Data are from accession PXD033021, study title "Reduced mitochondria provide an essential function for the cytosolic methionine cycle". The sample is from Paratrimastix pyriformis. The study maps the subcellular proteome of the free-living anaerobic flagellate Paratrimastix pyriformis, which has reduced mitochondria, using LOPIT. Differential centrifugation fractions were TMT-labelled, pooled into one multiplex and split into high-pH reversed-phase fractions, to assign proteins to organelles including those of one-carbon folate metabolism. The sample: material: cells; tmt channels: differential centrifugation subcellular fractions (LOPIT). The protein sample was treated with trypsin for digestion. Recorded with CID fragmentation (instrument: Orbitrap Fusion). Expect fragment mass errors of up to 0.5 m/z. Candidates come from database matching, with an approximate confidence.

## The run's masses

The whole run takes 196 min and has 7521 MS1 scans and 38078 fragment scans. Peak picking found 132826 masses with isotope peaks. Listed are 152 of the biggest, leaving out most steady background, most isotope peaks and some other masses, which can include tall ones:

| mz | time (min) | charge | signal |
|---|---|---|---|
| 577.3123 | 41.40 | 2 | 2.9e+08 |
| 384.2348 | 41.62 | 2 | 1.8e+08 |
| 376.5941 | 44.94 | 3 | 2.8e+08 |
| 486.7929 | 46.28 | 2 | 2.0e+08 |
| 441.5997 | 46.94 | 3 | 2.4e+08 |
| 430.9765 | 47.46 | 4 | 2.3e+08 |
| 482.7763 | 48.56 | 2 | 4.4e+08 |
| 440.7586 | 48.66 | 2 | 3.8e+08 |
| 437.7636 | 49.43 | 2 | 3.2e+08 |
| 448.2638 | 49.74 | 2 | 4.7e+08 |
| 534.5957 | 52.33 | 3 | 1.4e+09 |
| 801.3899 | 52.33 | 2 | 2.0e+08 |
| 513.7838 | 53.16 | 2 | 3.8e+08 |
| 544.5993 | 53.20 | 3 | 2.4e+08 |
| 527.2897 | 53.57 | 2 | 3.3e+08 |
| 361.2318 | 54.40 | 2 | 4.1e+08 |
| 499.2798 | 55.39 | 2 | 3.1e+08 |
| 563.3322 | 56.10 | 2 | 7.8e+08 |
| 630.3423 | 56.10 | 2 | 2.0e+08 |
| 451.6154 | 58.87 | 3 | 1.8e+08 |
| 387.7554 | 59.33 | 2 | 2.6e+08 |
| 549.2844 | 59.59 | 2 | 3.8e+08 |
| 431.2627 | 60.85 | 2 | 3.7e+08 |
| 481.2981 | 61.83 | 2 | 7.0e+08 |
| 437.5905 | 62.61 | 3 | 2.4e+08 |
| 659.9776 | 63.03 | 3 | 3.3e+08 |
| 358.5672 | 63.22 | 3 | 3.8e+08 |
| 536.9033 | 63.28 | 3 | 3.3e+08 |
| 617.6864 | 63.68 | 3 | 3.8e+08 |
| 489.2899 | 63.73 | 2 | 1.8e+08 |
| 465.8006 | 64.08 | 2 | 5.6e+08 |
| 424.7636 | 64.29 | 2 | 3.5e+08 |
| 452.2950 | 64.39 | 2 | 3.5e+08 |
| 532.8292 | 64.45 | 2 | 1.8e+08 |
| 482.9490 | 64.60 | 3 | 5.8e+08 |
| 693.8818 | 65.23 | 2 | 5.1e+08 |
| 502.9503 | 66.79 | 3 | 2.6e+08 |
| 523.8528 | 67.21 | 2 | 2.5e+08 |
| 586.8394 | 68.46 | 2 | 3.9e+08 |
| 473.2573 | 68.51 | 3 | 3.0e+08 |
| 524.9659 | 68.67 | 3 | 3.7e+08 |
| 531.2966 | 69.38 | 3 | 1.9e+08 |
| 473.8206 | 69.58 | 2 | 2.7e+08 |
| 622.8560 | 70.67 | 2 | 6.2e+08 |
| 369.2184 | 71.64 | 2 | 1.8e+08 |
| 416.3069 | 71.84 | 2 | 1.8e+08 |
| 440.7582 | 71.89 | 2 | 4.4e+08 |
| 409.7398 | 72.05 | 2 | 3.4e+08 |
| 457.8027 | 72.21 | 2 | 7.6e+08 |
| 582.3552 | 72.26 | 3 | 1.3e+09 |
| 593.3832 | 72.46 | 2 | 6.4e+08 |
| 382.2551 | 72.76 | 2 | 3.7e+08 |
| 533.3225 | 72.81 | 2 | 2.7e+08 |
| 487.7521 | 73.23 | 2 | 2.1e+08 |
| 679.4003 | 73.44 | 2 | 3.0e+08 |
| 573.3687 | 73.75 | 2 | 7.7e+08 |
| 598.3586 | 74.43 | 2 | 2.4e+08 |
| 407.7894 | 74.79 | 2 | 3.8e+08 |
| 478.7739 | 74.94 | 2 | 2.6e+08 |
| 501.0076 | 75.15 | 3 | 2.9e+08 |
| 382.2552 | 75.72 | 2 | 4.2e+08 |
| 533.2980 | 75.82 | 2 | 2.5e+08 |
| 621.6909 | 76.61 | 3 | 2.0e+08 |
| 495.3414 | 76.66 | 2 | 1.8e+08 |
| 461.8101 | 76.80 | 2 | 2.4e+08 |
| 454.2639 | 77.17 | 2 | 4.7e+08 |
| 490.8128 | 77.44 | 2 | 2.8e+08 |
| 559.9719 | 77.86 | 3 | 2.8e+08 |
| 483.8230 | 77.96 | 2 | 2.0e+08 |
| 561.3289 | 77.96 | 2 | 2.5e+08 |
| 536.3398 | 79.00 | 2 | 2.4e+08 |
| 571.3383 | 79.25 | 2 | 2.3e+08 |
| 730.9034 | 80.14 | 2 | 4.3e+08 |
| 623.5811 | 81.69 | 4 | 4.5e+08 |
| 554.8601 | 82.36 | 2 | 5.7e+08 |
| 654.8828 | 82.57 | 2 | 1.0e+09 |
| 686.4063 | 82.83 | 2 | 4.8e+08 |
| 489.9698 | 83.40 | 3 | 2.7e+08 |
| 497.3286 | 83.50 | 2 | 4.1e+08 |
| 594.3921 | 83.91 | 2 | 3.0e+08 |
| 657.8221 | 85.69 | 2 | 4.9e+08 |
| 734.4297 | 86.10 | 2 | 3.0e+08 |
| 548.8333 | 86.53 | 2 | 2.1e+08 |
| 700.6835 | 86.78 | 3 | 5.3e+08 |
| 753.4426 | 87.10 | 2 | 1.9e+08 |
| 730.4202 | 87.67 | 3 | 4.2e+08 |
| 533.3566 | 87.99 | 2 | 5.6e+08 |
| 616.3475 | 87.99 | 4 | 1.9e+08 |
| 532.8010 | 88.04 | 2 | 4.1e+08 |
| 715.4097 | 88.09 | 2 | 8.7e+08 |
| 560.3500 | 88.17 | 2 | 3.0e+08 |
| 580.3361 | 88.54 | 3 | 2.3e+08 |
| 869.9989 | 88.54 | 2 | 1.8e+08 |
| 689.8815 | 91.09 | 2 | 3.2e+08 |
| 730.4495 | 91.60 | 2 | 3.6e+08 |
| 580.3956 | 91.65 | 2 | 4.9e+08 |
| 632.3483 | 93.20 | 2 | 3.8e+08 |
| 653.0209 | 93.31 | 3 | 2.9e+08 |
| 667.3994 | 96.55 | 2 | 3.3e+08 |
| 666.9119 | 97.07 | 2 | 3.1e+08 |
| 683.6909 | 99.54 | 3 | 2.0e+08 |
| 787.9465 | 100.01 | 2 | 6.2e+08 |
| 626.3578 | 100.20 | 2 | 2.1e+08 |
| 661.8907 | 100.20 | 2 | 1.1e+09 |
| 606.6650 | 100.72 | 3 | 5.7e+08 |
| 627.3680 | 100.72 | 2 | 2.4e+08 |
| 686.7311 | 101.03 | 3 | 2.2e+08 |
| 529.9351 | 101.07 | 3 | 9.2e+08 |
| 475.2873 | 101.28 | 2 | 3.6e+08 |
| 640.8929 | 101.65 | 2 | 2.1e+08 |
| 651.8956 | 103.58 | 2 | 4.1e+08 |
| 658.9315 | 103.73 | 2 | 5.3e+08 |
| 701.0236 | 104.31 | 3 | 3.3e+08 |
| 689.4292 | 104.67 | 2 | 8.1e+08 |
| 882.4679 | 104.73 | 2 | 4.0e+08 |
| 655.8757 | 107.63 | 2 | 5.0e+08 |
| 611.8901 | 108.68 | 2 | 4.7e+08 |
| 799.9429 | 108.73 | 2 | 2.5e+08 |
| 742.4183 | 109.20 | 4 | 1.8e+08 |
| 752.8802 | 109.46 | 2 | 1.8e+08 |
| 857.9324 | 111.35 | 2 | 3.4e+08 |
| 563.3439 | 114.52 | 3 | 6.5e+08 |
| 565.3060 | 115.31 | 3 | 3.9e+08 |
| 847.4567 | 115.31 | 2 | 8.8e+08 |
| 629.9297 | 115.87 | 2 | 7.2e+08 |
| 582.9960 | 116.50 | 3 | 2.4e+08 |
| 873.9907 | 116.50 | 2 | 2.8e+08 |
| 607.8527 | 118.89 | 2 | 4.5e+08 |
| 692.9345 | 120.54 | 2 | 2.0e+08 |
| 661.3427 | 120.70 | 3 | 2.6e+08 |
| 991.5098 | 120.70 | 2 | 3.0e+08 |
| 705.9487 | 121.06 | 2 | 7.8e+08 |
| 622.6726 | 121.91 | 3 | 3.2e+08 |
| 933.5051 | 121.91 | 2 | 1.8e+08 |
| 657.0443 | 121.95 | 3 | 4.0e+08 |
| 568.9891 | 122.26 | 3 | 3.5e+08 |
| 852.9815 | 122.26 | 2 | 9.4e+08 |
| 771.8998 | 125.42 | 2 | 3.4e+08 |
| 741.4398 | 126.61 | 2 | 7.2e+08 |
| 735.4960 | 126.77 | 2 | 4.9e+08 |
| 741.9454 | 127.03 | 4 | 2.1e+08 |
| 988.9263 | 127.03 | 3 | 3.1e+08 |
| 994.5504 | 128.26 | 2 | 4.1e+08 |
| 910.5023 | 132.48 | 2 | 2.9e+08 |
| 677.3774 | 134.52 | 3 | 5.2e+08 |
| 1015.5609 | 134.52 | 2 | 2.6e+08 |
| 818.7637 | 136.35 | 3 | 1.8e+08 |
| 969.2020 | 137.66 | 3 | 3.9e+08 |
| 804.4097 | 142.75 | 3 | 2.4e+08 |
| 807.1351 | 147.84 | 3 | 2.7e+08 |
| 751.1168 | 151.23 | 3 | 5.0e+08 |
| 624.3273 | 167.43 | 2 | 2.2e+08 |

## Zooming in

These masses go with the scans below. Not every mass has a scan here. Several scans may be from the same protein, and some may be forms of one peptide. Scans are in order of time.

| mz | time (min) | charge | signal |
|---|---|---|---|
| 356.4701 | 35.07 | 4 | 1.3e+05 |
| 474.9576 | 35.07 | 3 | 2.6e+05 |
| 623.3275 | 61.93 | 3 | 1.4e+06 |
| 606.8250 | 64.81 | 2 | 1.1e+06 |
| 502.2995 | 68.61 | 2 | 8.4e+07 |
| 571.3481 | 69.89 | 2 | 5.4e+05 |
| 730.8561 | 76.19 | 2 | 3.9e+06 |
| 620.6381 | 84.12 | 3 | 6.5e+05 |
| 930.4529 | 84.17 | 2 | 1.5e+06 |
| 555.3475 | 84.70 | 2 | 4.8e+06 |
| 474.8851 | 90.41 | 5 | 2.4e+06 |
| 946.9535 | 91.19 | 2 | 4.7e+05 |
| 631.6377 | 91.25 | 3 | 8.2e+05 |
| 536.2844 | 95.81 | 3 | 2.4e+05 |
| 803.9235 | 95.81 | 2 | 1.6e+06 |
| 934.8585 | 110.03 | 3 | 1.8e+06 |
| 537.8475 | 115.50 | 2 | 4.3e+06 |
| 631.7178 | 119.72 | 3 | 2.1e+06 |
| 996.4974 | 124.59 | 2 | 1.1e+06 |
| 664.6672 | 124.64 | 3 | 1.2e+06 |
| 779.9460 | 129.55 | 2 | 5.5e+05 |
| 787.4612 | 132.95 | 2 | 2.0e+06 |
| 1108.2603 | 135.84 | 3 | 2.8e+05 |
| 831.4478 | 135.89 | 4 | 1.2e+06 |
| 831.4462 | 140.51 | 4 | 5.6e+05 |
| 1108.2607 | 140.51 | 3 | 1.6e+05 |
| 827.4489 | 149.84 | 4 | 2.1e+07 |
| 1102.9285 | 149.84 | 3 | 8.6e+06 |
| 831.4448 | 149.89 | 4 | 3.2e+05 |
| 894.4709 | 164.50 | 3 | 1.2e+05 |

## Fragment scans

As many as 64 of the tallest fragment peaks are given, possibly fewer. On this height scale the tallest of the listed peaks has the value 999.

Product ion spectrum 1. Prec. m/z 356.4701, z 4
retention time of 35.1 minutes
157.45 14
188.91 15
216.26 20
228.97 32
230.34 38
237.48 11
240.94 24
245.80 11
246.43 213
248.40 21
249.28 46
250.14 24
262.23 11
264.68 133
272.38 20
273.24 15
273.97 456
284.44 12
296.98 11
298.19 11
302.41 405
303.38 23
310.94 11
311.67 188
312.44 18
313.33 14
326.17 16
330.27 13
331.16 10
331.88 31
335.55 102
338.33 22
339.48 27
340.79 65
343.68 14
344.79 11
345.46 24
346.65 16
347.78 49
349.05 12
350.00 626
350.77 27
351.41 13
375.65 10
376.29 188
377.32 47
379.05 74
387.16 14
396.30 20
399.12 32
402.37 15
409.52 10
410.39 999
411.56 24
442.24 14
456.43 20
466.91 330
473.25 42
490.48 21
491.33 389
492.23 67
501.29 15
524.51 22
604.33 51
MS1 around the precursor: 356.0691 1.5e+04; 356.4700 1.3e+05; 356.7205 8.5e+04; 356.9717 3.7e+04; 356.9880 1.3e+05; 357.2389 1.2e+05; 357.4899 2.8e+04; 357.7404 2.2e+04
Potential peptides:
- (+229.16)-HRQPAIDK(+229.16) (fairly confident, 90%)
Protein: Uncharacterized protein (PAPYR_3380, A0ABQ8UUF4)
Ions assigned:
  410.39 b5++
  350.00 b7+++
  273.97 b5+++
  491.33 y2
  466.91 b6++
  246.43 y2++
  311.67 b6+++
  376.29 y1
  492.23 y2 isotope
  604.33 y3
  377.32 y1 isotope
  338.33 y4++
  524.51 b7++

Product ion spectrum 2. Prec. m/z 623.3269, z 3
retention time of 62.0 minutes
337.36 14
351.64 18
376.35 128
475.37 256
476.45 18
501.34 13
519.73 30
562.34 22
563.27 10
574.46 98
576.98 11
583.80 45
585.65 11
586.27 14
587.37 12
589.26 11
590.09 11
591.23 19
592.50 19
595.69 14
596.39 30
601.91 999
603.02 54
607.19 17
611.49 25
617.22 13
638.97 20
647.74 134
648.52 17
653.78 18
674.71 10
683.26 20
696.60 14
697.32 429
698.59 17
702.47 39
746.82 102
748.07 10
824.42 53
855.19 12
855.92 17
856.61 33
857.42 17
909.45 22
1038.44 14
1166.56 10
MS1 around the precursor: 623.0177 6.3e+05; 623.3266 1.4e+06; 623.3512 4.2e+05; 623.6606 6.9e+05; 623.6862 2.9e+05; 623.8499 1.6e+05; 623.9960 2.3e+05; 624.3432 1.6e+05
Potential peptides:
- (+229.16)-EAAC(+57.02)TM(+15.99)EQQVVK(+229.16) (confident, 99%)
Protein: Calcium load-activated calcium channel (PAPYR_5230, A0ABQ8UKJ5)
Ions assigned:
  697.32 b10++
  475.37 y2
  647.74 b9++
  376.35 y1
  574.46 y3
  583.80 b8++
  702.47 y4
  519.73 b7++
  909.45 b6
  638.97 b9-H2O++
  476.45 y2 isotope
  1038.44 b7
  1166.56 b8

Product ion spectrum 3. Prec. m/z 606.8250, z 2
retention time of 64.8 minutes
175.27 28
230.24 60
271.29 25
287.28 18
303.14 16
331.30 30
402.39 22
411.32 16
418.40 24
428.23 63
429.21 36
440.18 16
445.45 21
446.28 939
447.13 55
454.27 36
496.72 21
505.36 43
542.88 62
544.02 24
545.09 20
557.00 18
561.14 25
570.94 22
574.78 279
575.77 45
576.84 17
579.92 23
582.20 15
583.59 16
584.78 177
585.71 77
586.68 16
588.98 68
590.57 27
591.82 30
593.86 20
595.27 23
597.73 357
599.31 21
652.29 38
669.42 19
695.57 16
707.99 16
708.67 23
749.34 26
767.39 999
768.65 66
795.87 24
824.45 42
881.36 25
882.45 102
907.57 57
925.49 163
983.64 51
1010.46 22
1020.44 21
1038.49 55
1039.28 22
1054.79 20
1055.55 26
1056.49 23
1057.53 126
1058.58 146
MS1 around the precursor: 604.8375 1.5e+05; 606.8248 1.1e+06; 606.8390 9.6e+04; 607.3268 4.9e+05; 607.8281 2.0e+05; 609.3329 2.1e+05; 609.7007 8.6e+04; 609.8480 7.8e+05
Potential peptides:
- (+229.16)-TSSFDGTIR (confident, 99%)
Protein: WD40 repeat protein (PAPYR_3362, A0ABQ8UMF2)
Ions assigned:
  767.39 b5
  446.28 y4
  597.73 precursor-H2O++
  925.49 b7
  882.45 y8
  428.23 y4-H2O
  447.13 y4 isotope
  1038.49 b8
  505.36 b3
  824.45 b6
  652.29 b4
  331.30 b1
  175.27 y1
  749.34 b5-H2O
  418.40 b2
  1020.44 b8-H2O

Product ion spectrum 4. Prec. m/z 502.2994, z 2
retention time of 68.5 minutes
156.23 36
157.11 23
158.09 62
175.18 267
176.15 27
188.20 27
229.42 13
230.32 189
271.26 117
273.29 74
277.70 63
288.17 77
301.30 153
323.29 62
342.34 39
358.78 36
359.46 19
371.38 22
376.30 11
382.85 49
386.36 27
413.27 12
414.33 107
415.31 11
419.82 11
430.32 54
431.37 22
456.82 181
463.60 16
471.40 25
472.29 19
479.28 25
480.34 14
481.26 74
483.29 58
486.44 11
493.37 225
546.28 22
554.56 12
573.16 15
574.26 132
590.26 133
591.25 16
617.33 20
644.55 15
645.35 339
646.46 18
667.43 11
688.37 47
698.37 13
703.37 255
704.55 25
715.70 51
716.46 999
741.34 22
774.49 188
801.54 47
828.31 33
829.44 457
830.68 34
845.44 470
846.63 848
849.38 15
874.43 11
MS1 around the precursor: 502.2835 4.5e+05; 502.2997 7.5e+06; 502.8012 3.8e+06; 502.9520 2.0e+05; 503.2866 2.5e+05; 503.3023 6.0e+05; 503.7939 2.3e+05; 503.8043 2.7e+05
Potential peptides:
- (+229.16)-ALC(+57.02)AALR (confident, 99%)
Protein: glycine dehydrogenase (aminomethyl-transferring) (PAPYR_3126, A0ABQ8UMW0)
Ions assigned:
  716.46 b5
  829.44 b6
  645.35 b4
  175.18 y1
  703.37 y6
  493.37 precursor-H2O++
  301.30 b1
  590.26 y5
  574.26 b3
  271.26 y2-NH3
  414.33 b2
  288.17 y2
  273.29 a1
  158.09 y1-NH3
  430.32 y4
  801.54 a6
  688.37 a5
  386.36 a2
  704.55 y6 isotope
  546.28 a3
  617.33 a4
  646.46 b4 isotope
  591.25 y5 isotope
  415.31 b2 isotope

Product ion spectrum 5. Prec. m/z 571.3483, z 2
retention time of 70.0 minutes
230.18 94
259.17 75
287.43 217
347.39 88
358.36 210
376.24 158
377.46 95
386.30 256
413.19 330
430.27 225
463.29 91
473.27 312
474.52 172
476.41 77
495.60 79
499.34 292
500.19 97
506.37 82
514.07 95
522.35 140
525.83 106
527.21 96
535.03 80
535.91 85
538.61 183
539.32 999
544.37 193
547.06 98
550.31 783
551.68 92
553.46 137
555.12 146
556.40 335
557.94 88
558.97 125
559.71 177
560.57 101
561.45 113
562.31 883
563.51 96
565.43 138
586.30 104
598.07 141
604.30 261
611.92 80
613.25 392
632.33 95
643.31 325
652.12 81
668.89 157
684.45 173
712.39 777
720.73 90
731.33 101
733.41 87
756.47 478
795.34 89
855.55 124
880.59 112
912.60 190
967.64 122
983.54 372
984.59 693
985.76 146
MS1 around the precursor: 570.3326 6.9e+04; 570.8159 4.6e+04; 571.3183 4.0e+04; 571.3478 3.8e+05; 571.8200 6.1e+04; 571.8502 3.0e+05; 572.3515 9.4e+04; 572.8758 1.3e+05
Potential peptides:
- (+229.16)-GVLGGVPASR (confident, 99%)
Protein: glycine dehydrogenase (aminomethyl-transferring) (PAPYR_3126, A0ABQ8UMW0)
Ions assigned:
  562.31 precursor-H2O++
  712.39 b6
  756.47 y8
  556.40 b4
  643.31 y7
  499.34 b3
  386.30 b2
  430.27 y4
  358.36 a2
  855.55 y9
  967.64 b9
  880.59 b8
  586.30 y6
  500.19 b3 isotope
  259.17 a1

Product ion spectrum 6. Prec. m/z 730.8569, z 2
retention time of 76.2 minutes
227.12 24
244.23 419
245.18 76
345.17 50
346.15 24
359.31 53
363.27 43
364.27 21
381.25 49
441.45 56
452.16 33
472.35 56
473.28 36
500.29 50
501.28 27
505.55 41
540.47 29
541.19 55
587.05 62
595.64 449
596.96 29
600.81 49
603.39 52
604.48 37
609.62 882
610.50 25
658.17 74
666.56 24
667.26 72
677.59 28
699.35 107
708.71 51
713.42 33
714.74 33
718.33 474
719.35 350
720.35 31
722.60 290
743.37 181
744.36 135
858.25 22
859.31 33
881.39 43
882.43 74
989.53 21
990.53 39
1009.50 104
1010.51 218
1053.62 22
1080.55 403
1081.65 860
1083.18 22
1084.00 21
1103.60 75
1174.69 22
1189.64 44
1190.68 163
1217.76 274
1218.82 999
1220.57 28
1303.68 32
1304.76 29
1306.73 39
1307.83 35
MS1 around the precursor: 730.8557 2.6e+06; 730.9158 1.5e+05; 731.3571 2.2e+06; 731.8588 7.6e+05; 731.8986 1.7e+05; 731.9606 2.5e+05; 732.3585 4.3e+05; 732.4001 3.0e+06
Potential peptides:
- (+229.16)-ELMDYQAHPQ (confident, 99%)
Protein: Ubiquitin-conjugating enzyme e2 d e (PAPYR_8936, A0ABQ8UF62)
Ions assigned:
  609.62 b8++
  718.33 b4
  244.23 y2
  1080.55 b7
  722.60 precursor-NH3++
  1217.76 b8
  743.37 y6
  1009.50 b6
  472.35 b2
  359.31 b1
  603.39 b3
  381.25 y3
  1189.64 a8
  363.27 y3-H2O
  881.39 b5
  452.16 y4
  227.12 y2-NH3
  989.53 y8

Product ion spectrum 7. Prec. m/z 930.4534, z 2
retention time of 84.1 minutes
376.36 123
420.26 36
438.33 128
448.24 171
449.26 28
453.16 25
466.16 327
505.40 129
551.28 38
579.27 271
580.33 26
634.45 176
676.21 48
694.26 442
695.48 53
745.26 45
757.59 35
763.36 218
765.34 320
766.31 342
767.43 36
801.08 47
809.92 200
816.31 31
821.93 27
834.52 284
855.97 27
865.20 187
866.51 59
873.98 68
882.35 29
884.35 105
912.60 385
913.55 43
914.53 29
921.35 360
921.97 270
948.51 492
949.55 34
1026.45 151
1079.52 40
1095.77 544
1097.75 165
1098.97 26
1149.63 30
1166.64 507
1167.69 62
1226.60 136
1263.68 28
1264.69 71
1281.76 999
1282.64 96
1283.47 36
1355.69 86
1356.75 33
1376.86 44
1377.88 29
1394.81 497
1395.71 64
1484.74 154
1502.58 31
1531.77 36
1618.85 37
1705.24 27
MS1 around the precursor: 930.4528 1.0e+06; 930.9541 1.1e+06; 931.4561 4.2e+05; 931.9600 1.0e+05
Potential peptides:
- (+42.01)-AQSHLDAFNAEEEK(+229.16) (confident, 99%)
Protein: Uncharacterized protein (PAPYR_1757, A0ABQ8UWB6)
Ions assigned:
  1281.76 y9
  1095.77 y7
  1166.64 y8
  1394.81 y10
  948.51 y6
  694.26 b6
  912.60 b8
  921.35 precursor-H2O++
  766.31 y11++
  466.16 b4
  765.34 b7
  834.52 y5
  579.27 b5
  763.36 y4
  809.92 y12++
  865.20 y13-H2O++
  634.45 y3
  448.24 b4-H2O
  1097.75 b10
  1484.74 b13
  1026.45 b9
  1226.60 b11
  505.40 y2
  438.33 a4
  376.36 y1
  1282.64 y9 isotope
  1355.69 b12
  1264.69 y9-NH3
  873.98 y13++
  1395.71 y10 isotope
  1167.69 y8 isotope
  676.21 b6-H2O
  1376.86 y10-H2O
  913.55 b8 isotope
  1079.52 b10-H2O
  551.28 a5
  1618.85 y12
  1531.77 y11
  949.55 y6 isotope
  1356.75 b12 isotope
  1149.63 y8-NH3
  1263.68 y9-H2O
  580.33 b5 isotope

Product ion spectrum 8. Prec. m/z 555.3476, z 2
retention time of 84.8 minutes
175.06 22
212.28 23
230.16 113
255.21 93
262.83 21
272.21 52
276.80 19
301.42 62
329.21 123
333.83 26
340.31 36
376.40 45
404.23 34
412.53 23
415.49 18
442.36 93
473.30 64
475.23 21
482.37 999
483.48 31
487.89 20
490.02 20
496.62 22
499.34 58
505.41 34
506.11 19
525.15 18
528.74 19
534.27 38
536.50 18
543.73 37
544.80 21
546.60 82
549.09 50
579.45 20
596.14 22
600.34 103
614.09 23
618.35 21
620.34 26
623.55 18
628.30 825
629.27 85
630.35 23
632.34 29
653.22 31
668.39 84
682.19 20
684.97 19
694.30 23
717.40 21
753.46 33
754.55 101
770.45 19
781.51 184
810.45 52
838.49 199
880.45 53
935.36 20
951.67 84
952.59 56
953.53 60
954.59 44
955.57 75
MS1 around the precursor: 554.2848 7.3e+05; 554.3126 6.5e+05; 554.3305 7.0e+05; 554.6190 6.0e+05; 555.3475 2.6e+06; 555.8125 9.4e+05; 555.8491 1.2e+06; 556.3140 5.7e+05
Potential peptides:
- (+229.16)-VLGEPLPR (confident, 99%)
Protein: Uncharacterized protein (PAPYR_5849, A0ABQ8UGS2)
Ions assigned:
  482.37 y4
  628.30 b4
  838.49 b6
  781.51 y7
  329.21 b1
  600.34 a4
  442.36 b2
  255.21 y2-NH3
  629.27 b4 isotope
  668.39 y6
  546.60 precursor-H2O++
  499.34 b3
  272.21 y2
  483.48 y4 isotope
  175.06 y1

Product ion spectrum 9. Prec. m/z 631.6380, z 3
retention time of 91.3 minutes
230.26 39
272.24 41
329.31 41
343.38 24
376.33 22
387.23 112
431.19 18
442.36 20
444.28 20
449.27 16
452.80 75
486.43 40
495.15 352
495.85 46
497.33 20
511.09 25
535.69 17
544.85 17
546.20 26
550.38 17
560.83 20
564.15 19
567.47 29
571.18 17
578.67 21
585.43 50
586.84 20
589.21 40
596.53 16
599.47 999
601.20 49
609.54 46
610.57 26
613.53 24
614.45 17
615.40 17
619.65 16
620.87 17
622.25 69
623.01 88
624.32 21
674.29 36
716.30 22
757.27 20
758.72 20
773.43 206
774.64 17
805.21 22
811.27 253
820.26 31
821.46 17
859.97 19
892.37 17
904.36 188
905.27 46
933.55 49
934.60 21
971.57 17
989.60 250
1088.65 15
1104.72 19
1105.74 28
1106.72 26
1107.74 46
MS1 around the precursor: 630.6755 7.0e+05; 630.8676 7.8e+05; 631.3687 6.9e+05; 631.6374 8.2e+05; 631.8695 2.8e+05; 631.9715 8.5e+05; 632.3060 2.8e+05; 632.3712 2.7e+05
Potential peptides:
- (+229.16)-GQGLMGMPSMQDQQR (confident, 99%)
Protein: Calcium load-activated calcium channel (PAPYR_5230, A0ABQ8UKJ5)
Ions assigned:
  495.15 y8++
  989.60 y8
  773.43 b6
  904.36 b7
  387.23 a2 or b6++
  452.80 b7++
  585.43 b4
  905.27 b7 isotope
  589.21 y10++
  546.20 y4
  716.30 b5

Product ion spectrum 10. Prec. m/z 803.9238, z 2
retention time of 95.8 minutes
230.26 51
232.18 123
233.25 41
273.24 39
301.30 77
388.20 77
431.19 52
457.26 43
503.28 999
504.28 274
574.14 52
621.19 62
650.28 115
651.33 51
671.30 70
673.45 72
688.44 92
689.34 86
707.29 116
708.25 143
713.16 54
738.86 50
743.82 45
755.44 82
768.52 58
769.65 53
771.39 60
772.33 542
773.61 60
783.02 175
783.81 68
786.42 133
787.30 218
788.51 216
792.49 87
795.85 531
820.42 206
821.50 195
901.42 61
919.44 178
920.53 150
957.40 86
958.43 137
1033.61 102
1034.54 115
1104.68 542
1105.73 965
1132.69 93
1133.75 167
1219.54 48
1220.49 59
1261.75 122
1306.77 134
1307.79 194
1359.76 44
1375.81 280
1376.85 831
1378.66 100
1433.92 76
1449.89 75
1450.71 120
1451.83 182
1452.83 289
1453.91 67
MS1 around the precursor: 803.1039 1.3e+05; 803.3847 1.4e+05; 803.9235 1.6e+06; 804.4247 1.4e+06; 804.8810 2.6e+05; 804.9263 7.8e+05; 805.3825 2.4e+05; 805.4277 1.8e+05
Potential peptides:
- (+229.16)-ASDFGIVNVQDGR (confident, 99%)
Protein: glucose-1-phosphate adenylyltransferase (PAPYR_8959, A0ABQ8U9J9)
Ions assigned:
  503.28 b3
  1104.68 y10
  795.85 precursor-NH3++
  1375.81 b11
  504.28 b3 isotope
  787.30 y7
  820.42 b6
  919.44 b7
  1306.77 y12
  232.18 y2
  707.29 b5
  650.28 b4
  1033.61 b8
  1132.69 b9
  688.44 y6
  792.49 a6
  957.40 y9
  301.30 b1
  388.20 b2
  671.30 y6-NH3
  901.42 b7-H2O
  574.14 y5
  651.33 b4 isotope
  1219.54 y11
  457.26 y4-H2O
  273.24 a1

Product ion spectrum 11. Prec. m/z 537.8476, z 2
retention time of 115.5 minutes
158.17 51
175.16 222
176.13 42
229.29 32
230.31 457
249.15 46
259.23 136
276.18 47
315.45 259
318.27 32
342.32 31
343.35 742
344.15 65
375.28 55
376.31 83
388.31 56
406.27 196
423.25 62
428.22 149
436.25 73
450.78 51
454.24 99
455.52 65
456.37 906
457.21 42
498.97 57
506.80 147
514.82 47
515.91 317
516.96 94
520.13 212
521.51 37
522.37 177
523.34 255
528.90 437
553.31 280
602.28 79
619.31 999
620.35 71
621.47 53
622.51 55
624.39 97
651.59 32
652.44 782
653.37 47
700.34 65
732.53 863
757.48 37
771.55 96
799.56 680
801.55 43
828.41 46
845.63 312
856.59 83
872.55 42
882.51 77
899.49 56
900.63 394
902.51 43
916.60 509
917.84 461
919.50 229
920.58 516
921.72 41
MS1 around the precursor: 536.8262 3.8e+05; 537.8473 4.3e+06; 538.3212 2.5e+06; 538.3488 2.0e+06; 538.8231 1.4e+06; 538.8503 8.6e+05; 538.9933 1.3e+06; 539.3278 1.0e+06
Potential peptides:
- (+229.16)-LLPVFTR (fairly confident, 95%)
Protein: Uncharacterized protein (PAPYR_3380, A0ABQ8UUF4)
Ions assigned:
  619.31 y5
  456.37 b2
  732.53 y6
  652.44 b4
  343.35 b1
  799.56 b5
  528.90 precursor-H2O++
  900.63 b6
  553.31 b3
  175.16 y1
  406.27 y3-NH3
  522.37 y4
  259.23 y2-NH3
  771.55 a5
  602.28 y5-NH3
  882.51 b6-H2O
  620.35 y5 isotope
  423.25 y3
  158.17 y1-NH3
  276.18 y2
  653.37 b4 isotope
  457.21 b2 isotope

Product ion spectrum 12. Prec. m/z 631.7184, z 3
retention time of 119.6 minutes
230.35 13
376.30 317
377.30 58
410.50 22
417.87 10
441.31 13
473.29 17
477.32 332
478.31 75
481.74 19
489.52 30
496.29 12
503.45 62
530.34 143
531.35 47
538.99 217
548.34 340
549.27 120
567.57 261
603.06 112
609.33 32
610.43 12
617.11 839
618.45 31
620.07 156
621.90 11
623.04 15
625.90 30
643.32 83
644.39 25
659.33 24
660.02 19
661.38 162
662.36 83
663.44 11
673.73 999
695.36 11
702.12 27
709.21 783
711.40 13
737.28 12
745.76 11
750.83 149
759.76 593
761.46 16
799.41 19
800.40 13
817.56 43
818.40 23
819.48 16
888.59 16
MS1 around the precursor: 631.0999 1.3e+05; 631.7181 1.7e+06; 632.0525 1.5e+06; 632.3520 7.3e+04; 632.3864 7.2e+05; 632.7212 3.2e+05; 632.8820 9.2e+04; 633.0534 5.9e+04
Potential peptides: not identified

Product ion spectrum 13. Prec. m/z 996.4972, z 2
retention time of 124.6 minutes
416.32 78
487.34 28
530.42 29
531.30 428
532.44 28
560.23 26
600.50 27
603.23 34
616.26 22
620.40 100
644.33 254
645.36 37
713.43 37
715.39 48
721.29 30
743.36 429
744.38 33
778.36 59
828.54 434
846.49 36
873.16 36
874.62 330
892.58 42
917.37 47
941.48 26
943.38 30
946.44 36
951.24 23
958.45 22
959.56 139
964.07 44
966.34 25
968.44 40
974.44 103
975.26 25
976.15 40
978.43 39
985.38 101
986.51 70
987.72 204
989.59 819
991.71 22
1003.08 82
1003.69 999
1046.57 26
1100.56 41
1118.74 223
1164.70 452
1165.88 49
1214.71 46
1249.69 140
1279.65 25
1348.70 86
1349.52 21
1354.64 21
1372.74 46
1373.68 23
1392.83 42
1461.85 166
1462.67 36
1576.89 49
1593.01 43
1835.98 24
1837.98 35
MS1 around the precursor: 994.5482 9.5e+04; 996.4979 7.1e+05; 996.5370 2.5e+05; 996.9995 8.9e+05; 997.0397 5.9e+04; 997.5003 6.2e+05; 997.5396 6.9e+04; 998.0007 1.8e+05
Potential peptides:
- (+229.16)-WDIVMN(+0.98)GPAGTPYAGGR (confident, 99%)
Protein: Ubiquitin-conjugating enzyme e2 d e (PAPYR_8936, A0ABQ8UF62)
Ions assigned:
  1003.69 y11
  989.59 b6
  743.36 b4
  531.30 b2
  874.62 b5
  644.33 b3
  1118.74 y12
  987.72 precursor-H2O++
  1461.85 y15
  1249.69 y13
  985.38 y11-H2O
  620.40 y6
  1348.70 y14
  416.32 b1
  778.36 y8
  1576.89 y16
  715.39 a4
  1214.71 b9
  1372.74 b11
  1100.56 y12-H2O
  645.36 b3 isotope
  946.44 y10
  846.49 a5
  1462.67 y15 isotope
  744.38 b4 isotope
  721.29 y7
  532.44 b2 isotope
  1046.57 b7
  1373.68 b11 isotope
  1349.52 y14 isotope
  1354.64 b11-H2O

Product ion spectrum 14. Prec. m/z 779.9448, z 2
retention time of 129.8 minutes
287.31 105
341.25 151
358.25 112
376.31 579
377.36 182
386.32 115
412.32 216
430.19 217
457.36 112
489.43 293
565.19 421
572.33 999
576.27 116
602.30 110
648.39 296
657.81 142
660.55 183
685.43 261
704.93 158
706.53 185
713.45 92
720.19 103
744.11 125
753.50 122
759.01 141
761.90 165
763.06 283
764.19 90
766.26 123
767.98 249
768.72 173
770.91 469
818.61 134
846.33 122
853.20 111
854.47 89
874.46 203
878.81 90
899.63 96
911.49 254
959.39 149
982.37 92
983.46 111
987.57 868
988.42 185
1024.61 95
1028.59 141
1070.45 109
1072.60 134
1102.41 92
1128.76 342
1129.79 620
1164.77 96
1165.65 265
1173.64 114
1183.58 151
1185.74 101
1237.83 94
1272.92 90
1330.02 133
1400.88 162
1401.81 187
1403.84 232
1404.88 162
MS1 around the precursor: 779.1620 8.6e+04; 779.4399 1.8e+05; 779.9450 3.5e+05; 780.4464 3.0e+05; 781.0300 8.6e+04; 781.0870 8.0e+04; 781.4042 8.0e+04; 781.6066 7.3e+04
Potential peptides:
- (+229.16)-GVADLPELGGVFR (fairly confident, 95%)
Protein: Uncharacterized protein (PAPYR_3380, A0ABQ8UUF4)
Ions assigned:
  572.33 b4
  987.57 y9
  770.91 precursor-H2O++
  648.39 y6
  685.43 b5
  911.49 b7
  874.46 y8
  988.42 y9 isotope
  386.32 b2
  1173.64 y11
  358.25 a2
  457.36 b3
  287.31 b1
  1024.61 b8
  1237.83 b11

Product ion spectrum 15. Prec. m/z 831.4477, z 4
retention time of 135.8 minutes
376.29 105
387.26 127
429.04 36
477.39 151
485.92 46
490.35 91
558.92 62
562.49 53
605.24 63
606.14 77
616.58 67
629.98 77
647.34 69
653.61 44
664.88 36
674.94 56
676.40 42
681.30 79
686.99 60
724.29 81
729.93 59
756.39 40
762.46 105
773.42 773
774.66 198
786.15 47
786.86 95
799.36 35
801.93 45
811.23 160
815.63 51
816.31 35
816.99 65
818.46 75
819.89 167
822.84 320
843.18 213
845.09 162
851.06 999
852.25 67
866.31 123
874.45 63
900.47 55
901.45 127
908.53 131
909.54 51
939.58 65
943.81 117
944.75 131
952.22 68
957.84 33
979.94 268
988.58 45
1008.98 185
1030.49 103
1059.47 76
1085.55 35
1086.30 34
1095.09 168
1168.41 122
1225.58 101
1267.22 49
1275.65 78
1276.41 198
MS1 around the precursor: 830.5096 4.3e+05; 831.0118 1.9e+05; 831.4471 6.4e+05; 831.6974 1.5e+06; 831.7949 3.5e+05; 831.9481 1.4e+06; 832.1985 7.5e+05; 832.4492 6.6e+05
Potential peptides:
- (+229.16)-LFGK(+229.16)PDDNLLIMAATEM(+15.99)NTPADNK(+229.16) (fairly confident, 95%)
- (+229.16)-LFGK(+229.16)PDDNLLIM(+15.99)AATEMNTPADNK(+229.16) (doubtful, 5%)
Too few site-determining ions to place the modification firmly.
Protein: glycine dehydrogenase (aminomethyl-transferring) (PAPYR_3126, A0ABQ8UMW0)
Ions assigned under the best match:
  773.42 y5
  979.94 b14++
  843.18 b11++
  1095.09 b16++ or y18-H2O++
  819.89 y13++
  908.53 b12++
  387.26 y5++
  1168.41 b17++
  376.29 y1
  1030.49 b15++
  1225.58 b18++
  786.86 b10++
  490.35 y2 or b2
  1275.65 b19++
  874.45 y6
  605.24 y3
  558.92 b6++
  729.93 b9++
  988.58 y7
  676.40 y4
  756.39 y5-NH3

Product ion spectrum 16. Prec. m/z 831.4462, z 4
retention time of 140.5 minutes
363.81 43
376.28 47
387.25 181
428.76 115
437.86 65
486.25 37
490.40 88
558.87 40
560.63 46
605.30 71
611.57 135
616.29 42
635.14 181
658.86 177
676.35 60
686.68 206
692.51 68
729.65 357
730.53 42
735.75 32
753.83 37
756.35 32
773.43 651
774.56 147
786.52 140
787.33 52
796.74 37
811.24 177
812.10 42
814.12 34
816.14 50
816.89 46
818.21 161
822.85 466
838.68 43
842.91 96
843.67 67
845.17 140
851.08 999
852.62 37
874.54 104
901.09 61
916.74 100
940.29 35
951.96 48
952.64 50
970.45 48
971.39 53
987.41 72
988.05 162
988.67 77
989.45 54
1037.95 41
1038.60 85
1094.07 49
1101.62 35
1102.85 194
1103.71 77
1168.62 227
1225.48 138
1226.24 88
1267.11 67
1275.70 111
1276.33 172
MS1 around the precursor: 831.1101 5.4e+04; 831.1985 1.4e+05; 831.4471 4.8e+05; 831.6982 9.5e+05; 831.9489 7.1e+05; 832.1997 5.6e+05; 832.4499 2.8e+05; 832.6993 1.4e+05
The same precursor as scan 15, but 5 min later. A modification may sit on another residue here, which would move the fragments between the two sites. Shared peaks include scan 15's b19++, y1, y3, y4, y5, y5++, y6 and y7.
Potential peptides:
- (+229.16)-LFGK(+229.16)PDDNLLIM(+15.99)AATEMNTPADNK(+229.16) (confident, 99%)
Protein: glycine dehydrogenase (aminomethyl-transferring) (PAPYR_3126, A0ABQ8UMW0)
Ions assigned:
  773.43 y5
  1168.62 b17++
  1102.85 b16++
  387.25 y5++
  988.05 b14++
  774.56 y5 isotope
  786.52 b10++
  1225.48 b18++
  1275.70 b19++
  874.54 y6
  916.74 b12++
  842.91 b11++
  490.40 y2 or b2
  988.67 y7
  605.30 y3
  437.86 y6++
  676.35 y4
  376.28 y1
  558.87 b6++
  1101.62 y8-H2O

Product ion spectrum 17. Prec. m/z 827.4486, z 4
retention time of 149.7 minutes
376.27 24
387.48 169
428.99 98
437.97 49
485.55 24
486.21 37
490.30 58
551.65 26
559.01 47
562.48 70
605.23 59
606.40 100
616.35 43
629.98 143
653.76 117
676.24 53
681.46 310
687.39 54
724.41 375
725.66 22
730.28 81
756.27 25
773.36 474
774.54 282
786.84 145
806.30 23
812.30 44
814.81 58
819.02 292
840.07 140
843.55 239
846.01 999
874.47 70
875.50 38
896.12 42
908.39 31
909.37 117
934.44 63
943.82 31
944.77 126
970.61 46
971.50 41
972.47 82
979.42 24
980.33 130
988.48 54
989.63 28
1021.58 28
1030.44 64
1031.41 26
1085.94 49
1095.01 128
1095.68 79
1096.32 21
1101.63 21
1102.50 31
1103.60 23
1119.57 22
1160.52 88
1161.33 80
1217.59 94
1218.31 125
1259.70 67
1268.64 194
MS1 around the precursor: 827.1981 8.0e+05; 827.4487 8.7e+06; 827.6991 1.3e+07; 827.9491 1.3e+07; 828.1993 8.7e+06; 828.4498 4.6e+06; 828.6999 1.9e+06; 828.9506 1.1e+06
Against scan 16, the neutral mass is about 15.99 Da lighter. Shared peaks include scan 16's b10++, y1, y3, y4, y5, y5++, y6 and y7. Moved by the same mass, divided by the ion's charge: scan 16's b16++ to 1095.01, b17++ to 1160.52, b18++ to 1217.59.
Potential peptides:
- (+229.16)-LFGK(+229.16)PDDNLLIMAATEMNTPADNK(+229.16) (confident, 99%)
Protein: glycine dehydrogenase (aminomethyl-transferring) (PAPYR_3126, A0ABQ8UMW0)
Ions assigned:
  773.36 y5
  774.54 y5 isotope
  387.48 y5++
  786.84 b10++
  1095.01 b16++
  1217.59 b18++
  1160.52 b17++
  972.47 y16-H2O++
  730.28 b9++
  874.47 y6
  605.23 y3
  988.48 y7
  676.24 y4
  559.01 b6++
  875.50 y6 isotope
  1102.50 y8-NH3
  989.63 y7 isotope
  376.27 y1
  1103.60 y8-NH3 isotope
  1119.57 y8
  1101.63 y8-H2O
  1096.32 y18++

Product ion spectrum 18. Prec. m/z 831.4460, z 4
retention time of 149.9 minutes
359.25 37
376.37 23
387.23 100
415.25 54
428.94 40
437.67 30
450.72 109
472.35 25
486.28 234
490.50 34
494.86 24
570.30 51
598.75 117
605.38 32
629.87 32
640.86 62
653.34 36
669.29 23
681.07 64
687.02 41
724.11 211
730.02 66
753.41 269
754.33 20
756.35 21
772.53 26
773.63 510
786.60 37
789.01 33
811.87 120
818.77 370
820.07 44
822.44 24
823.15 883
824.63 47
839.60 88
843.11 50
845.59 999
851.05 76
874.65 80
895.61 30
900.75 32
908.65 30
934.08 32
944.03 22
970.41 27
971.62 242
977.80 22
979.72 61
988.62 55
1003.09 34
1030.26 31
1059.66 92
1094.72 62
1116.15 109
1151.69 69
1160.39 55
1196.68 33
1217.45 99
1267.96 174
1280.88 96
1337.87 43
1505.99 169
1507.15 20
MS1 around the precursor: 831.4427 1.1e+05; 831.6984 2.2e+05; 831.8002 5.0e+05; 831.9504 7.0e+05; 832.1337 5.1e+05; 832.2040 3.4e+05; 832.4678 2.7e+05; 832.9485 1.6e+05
Same precursor as scan 16, but 9 min later. A modification may sit on another residue here, which would move the fragments between the two sites. The peaks in common include scan 16's b10++, b11++, y1, y3, y5, y5++, y6 and y7.
Potential peptides:
- (+229.16)-LFGK(+229.16)PDDNLLIMAATEM(+15.99)NTPADNK(+229.16) (confident, 99%)
Protein: glycine dehydrogenase (aminomethyl-transferring) (PAPYR_3126, A0ABQ8UMW0)
Ions assigned:
  773.63 y5
  387.23 y5++
  874.65 y6
  730.02 b9++
  1094.72 b16++
  979.72 b14++
  988.62 y7
  843.11 b11++
  820.07 y13++
  786.60 b10++
  359.25 y1-NH3
  605.38 y3
  1030.26 b15++
  908.65 b12++
  494.86 y7++
  376.37 y1
  944.03 b13++

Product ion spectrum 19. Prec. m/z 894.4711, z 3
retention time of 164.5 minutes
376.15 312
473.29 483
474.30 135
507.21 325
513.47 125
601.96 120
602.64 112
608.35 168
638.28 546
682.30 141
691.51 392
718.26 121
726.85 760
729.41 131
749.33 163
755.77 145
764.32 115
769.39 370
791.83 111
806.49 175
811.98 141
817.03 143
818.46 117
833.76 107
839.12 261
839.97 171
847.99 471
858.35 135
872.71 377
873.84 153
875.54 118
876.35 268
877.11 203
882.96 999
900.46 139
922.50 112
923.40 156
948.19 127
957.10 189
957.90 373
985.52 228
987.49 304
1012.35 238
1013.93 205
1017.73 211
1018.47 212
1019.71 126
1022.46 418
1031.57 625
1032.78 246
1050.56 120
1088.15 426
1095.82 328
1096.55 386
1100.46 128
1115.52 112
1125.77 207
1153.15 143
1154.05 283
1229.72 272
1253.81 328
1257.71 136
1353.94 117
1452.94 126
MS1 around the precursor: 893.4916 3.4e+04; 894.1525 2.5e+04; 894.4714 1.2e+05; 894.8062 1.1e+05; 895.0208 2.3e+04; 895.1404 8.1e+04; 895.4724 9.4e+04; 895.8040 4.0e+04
Potential peptides:
- (+229.16)-IAVIEQELQQANQSMMMMK(+229.16) (confident, 99%)
Protein: Calcium load-activated calcium channel (PAPYR_5230, A0ABQ8UKJ5)
Ions assigned:
  726.85 b11++
  638.28 y3
  847.99 b13++
  1088.15 b17++
  1022.46 b16++
  691.51 b10++
  769.39 y4
  1253.81 b9
  507.21 y2
  376.15 y1
  987.49 y6
  1154.05 b18++
  1229.72 y8
  839.12 b13-H2O++
  1125.77 b8 or y17-H2O++
  957.10 b15++
  608.35 b4-H2O
  900.46 y5
  948.19 b15-H2O++
  1452.94 b11
  513.47 b3
  1115.52 y7

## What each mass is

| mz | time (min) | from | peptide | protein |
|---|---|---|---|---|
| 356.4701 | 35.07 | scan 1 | (+229.16)-HRQPAIDK(+229.16) | Uncharacterized protein (A0ABQ8UUF4) |
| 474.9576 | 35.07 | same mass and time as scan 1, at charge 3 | (+229.16)-HRQPAIDK(+229.16) | Uncharacterized protein (A0ABQ8UUF4) |
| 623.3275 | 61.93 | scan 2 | (+229.16)-EAAC(+57.02)TM(+15.99)EQQVVK(+229.16) | Calcium load-activated calcium channel (A0ABQ8UKJ5) |
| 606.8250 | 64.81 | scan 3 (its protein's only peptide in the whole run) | (+229.16)-TSSFDGTIR | WD40 repeat protein (A0ABQ8UMF2) (rests on one peptide) |
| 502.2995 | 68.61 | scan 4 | (+229.16)-ALC(+57.02)AALR | glycine dehydrogenase (aminomethyl-transferring) (A0ABQ8UMW0) |
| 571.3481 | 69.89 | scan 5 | (+229.16)-GVLGGVPASR | glycine dehydrogenase (aminomethyl-transferring) (A0ABQ8UMW0) |
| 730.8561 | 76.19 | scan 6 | (+229.16)-ELMDYQAHPQ | Ubiquitin-conjugating enzyme e2 d e (A0ABQ8UF62) |
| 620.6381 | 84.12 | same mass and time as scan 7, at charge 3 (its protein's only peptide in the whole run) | (+42.01)-AQSHLDAFNAEEEK(+229.16) | Uncharacterized protein (A0ABQ8UWB6) (rests on one peptide) |
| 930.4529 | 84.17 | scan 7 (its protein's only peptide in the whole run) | (+42.01)-AQSHLDAFNAEEEK(+229.16) | Uncharacterized protein (A0ABQ8UWB6) (rests on one peptide) |
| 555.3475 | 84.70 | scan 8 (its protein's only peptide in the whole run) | (+229.16)-VLGEPLPR | Uncharacterized protein (A0ABQ8UGS2) (rests on one peptide) |
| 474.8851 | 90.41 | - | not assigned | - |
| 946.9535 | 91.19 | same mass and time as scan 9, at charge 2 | (+229.16)-GQGLMGMPSMQDQQR | Calcium load-activated calcium channel (A0ABQ8UKJ5) |
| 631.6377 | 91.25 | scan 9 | (+229.16)-GQGLMGMPSMQDQQR | Calcium load-activated calcium channel (A0ABQ8UKJ5) |
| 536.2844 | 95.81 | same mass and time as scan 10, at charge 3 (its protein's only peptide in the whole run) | (+229.16)-ASDFGIVNVQDGR | glucose-1-phosphate adenylyltransferase (A0ABQ8U9J9) (rests on one peptide) |
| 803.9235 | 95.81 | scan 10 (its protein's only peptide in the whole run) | (+229.16)-ASDFGIVNVQDGR | glucose-1-phosphate adenylyltransferase (A0ABQ8U9J9) (rests on one peptide) |
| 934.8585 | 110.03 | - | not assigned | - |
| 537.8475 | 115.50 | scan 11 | (+229.16)-LLPVFTR | Uncharacterized protein (A0ABQ8UUF4) |
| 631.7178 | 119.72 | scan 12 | not assigned | - |
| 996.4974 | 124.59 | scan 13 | (+229.16)-WDIVMN(+0.98)GPAGTPYAGGR | Ubiquitin-conjugating enzyme e2 d e (A0ABQ8UF62) |
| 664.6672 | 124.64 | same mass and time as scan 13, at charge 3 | (+229.16)-WDIVMN(+0.98)GPAGTPYAGGR | Ubiquitin-conjugating enzyme e2 d e (A0ABQ8UF62) |
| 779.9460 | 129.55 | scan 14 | (+229.16)-GVADLPELGGVFR | Uncharacterized protein (A0ABQ8UUF4) |
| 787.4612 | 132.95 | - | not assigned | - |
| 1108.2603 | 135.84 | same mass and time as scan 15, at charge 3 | (+229.16)-LFGK(+229.16)PDDNLLIMAATEM(+15.99)NTPADNK(+229.16) (site uncertain) | glycine dehydrogenase (aminomethyl-transferring) (A0ABQ8UMW0) |
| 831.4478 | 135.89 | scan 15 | (+229.16)-LFGK(+229.16)PDDNLLIMAATEM(+15.99)NTPADNK(+229.16) (site uncertain) | glycine dehydrogenase (aminomethyl-transferring) (A0ABQ8UMW0) |
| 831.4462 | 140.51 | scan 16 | (+229.16)-LFGK(+229.16)PDDNLLIM(+15.99)AATEMNTPADNK(+229.16) | glycine dehydrogenase (aminomethyl-transferring) (A0ABQ8UMW0) |
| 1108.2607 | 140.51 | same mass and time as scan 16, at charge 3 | (+229.16)-LFGK(+229.16)PDDNLLIM(+15.99)AATEMNTPADNK(+229.16) | glycine dehydrogenase (aminomethyl-transferring) (A0ABQ8UMW0) |
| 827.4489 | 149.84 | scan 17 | (+229.16)-LFGK(+229.16)PDDNLLIMAATEMNTPADNK(+229.16) | glycine dehydrogenase (aminomethyl-transferring) (A0ABQ8UMW0) |
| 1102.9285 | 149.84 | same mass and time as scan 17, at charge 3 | (+229.16)-LFGK(+229.16)PDDNLLIMAATEMNTPADNK(+229.16) | glycine dehydrogenase (aminomethyl-transferring) (A0ABQ8UMW0) |
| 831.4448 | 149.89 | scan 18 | (+229.16)-LFGK(+229.16)PDDNLLIMAATEM(+15.99)NTPADNK(+229.16) | glycine dehydrogenase (aminomethyl-transferring) (A0ABQ8UMW0) |
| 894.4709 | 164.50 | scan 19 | (+229.16)-IAVIEQELQQANQSMMMMK(+229.16) | Calcium load-activated calcium channel (A0ABQ8UKJ5) |

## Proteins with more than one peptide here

- Scans 1, 11 and 14: 3 peptides of Uncharacterized protein (PAPYR_3380, A0ABQ8UUF4). These scans cover residues 471-483, 601-607 and 815-822 of its 893 residues.
- Scans 2, 9 and 19: 3 peptides of Calcium load-activated calcium channel (PAPYR_5230, A0ABQ8UKJ5). These scans cover residues 51-62, 66-84 and 166-180 of its 180 residues.
- Scans 4, 5, 15, 16, 17 and 18: 3 peptides of glycine dehydrogenase (aminomethyl-transferring) (PAPYR_3126, A0ABQ8UMW0). These scans cover residues 436-476 of its 479 residues.
- Scans 6 and 13: 2 peptides of Ubiquitin-conjugating enzyme e2 d e (PAPYR_8936, A0ABQ8UF62). These scans cover residues 10-19 and 35-51 of its 151 residues.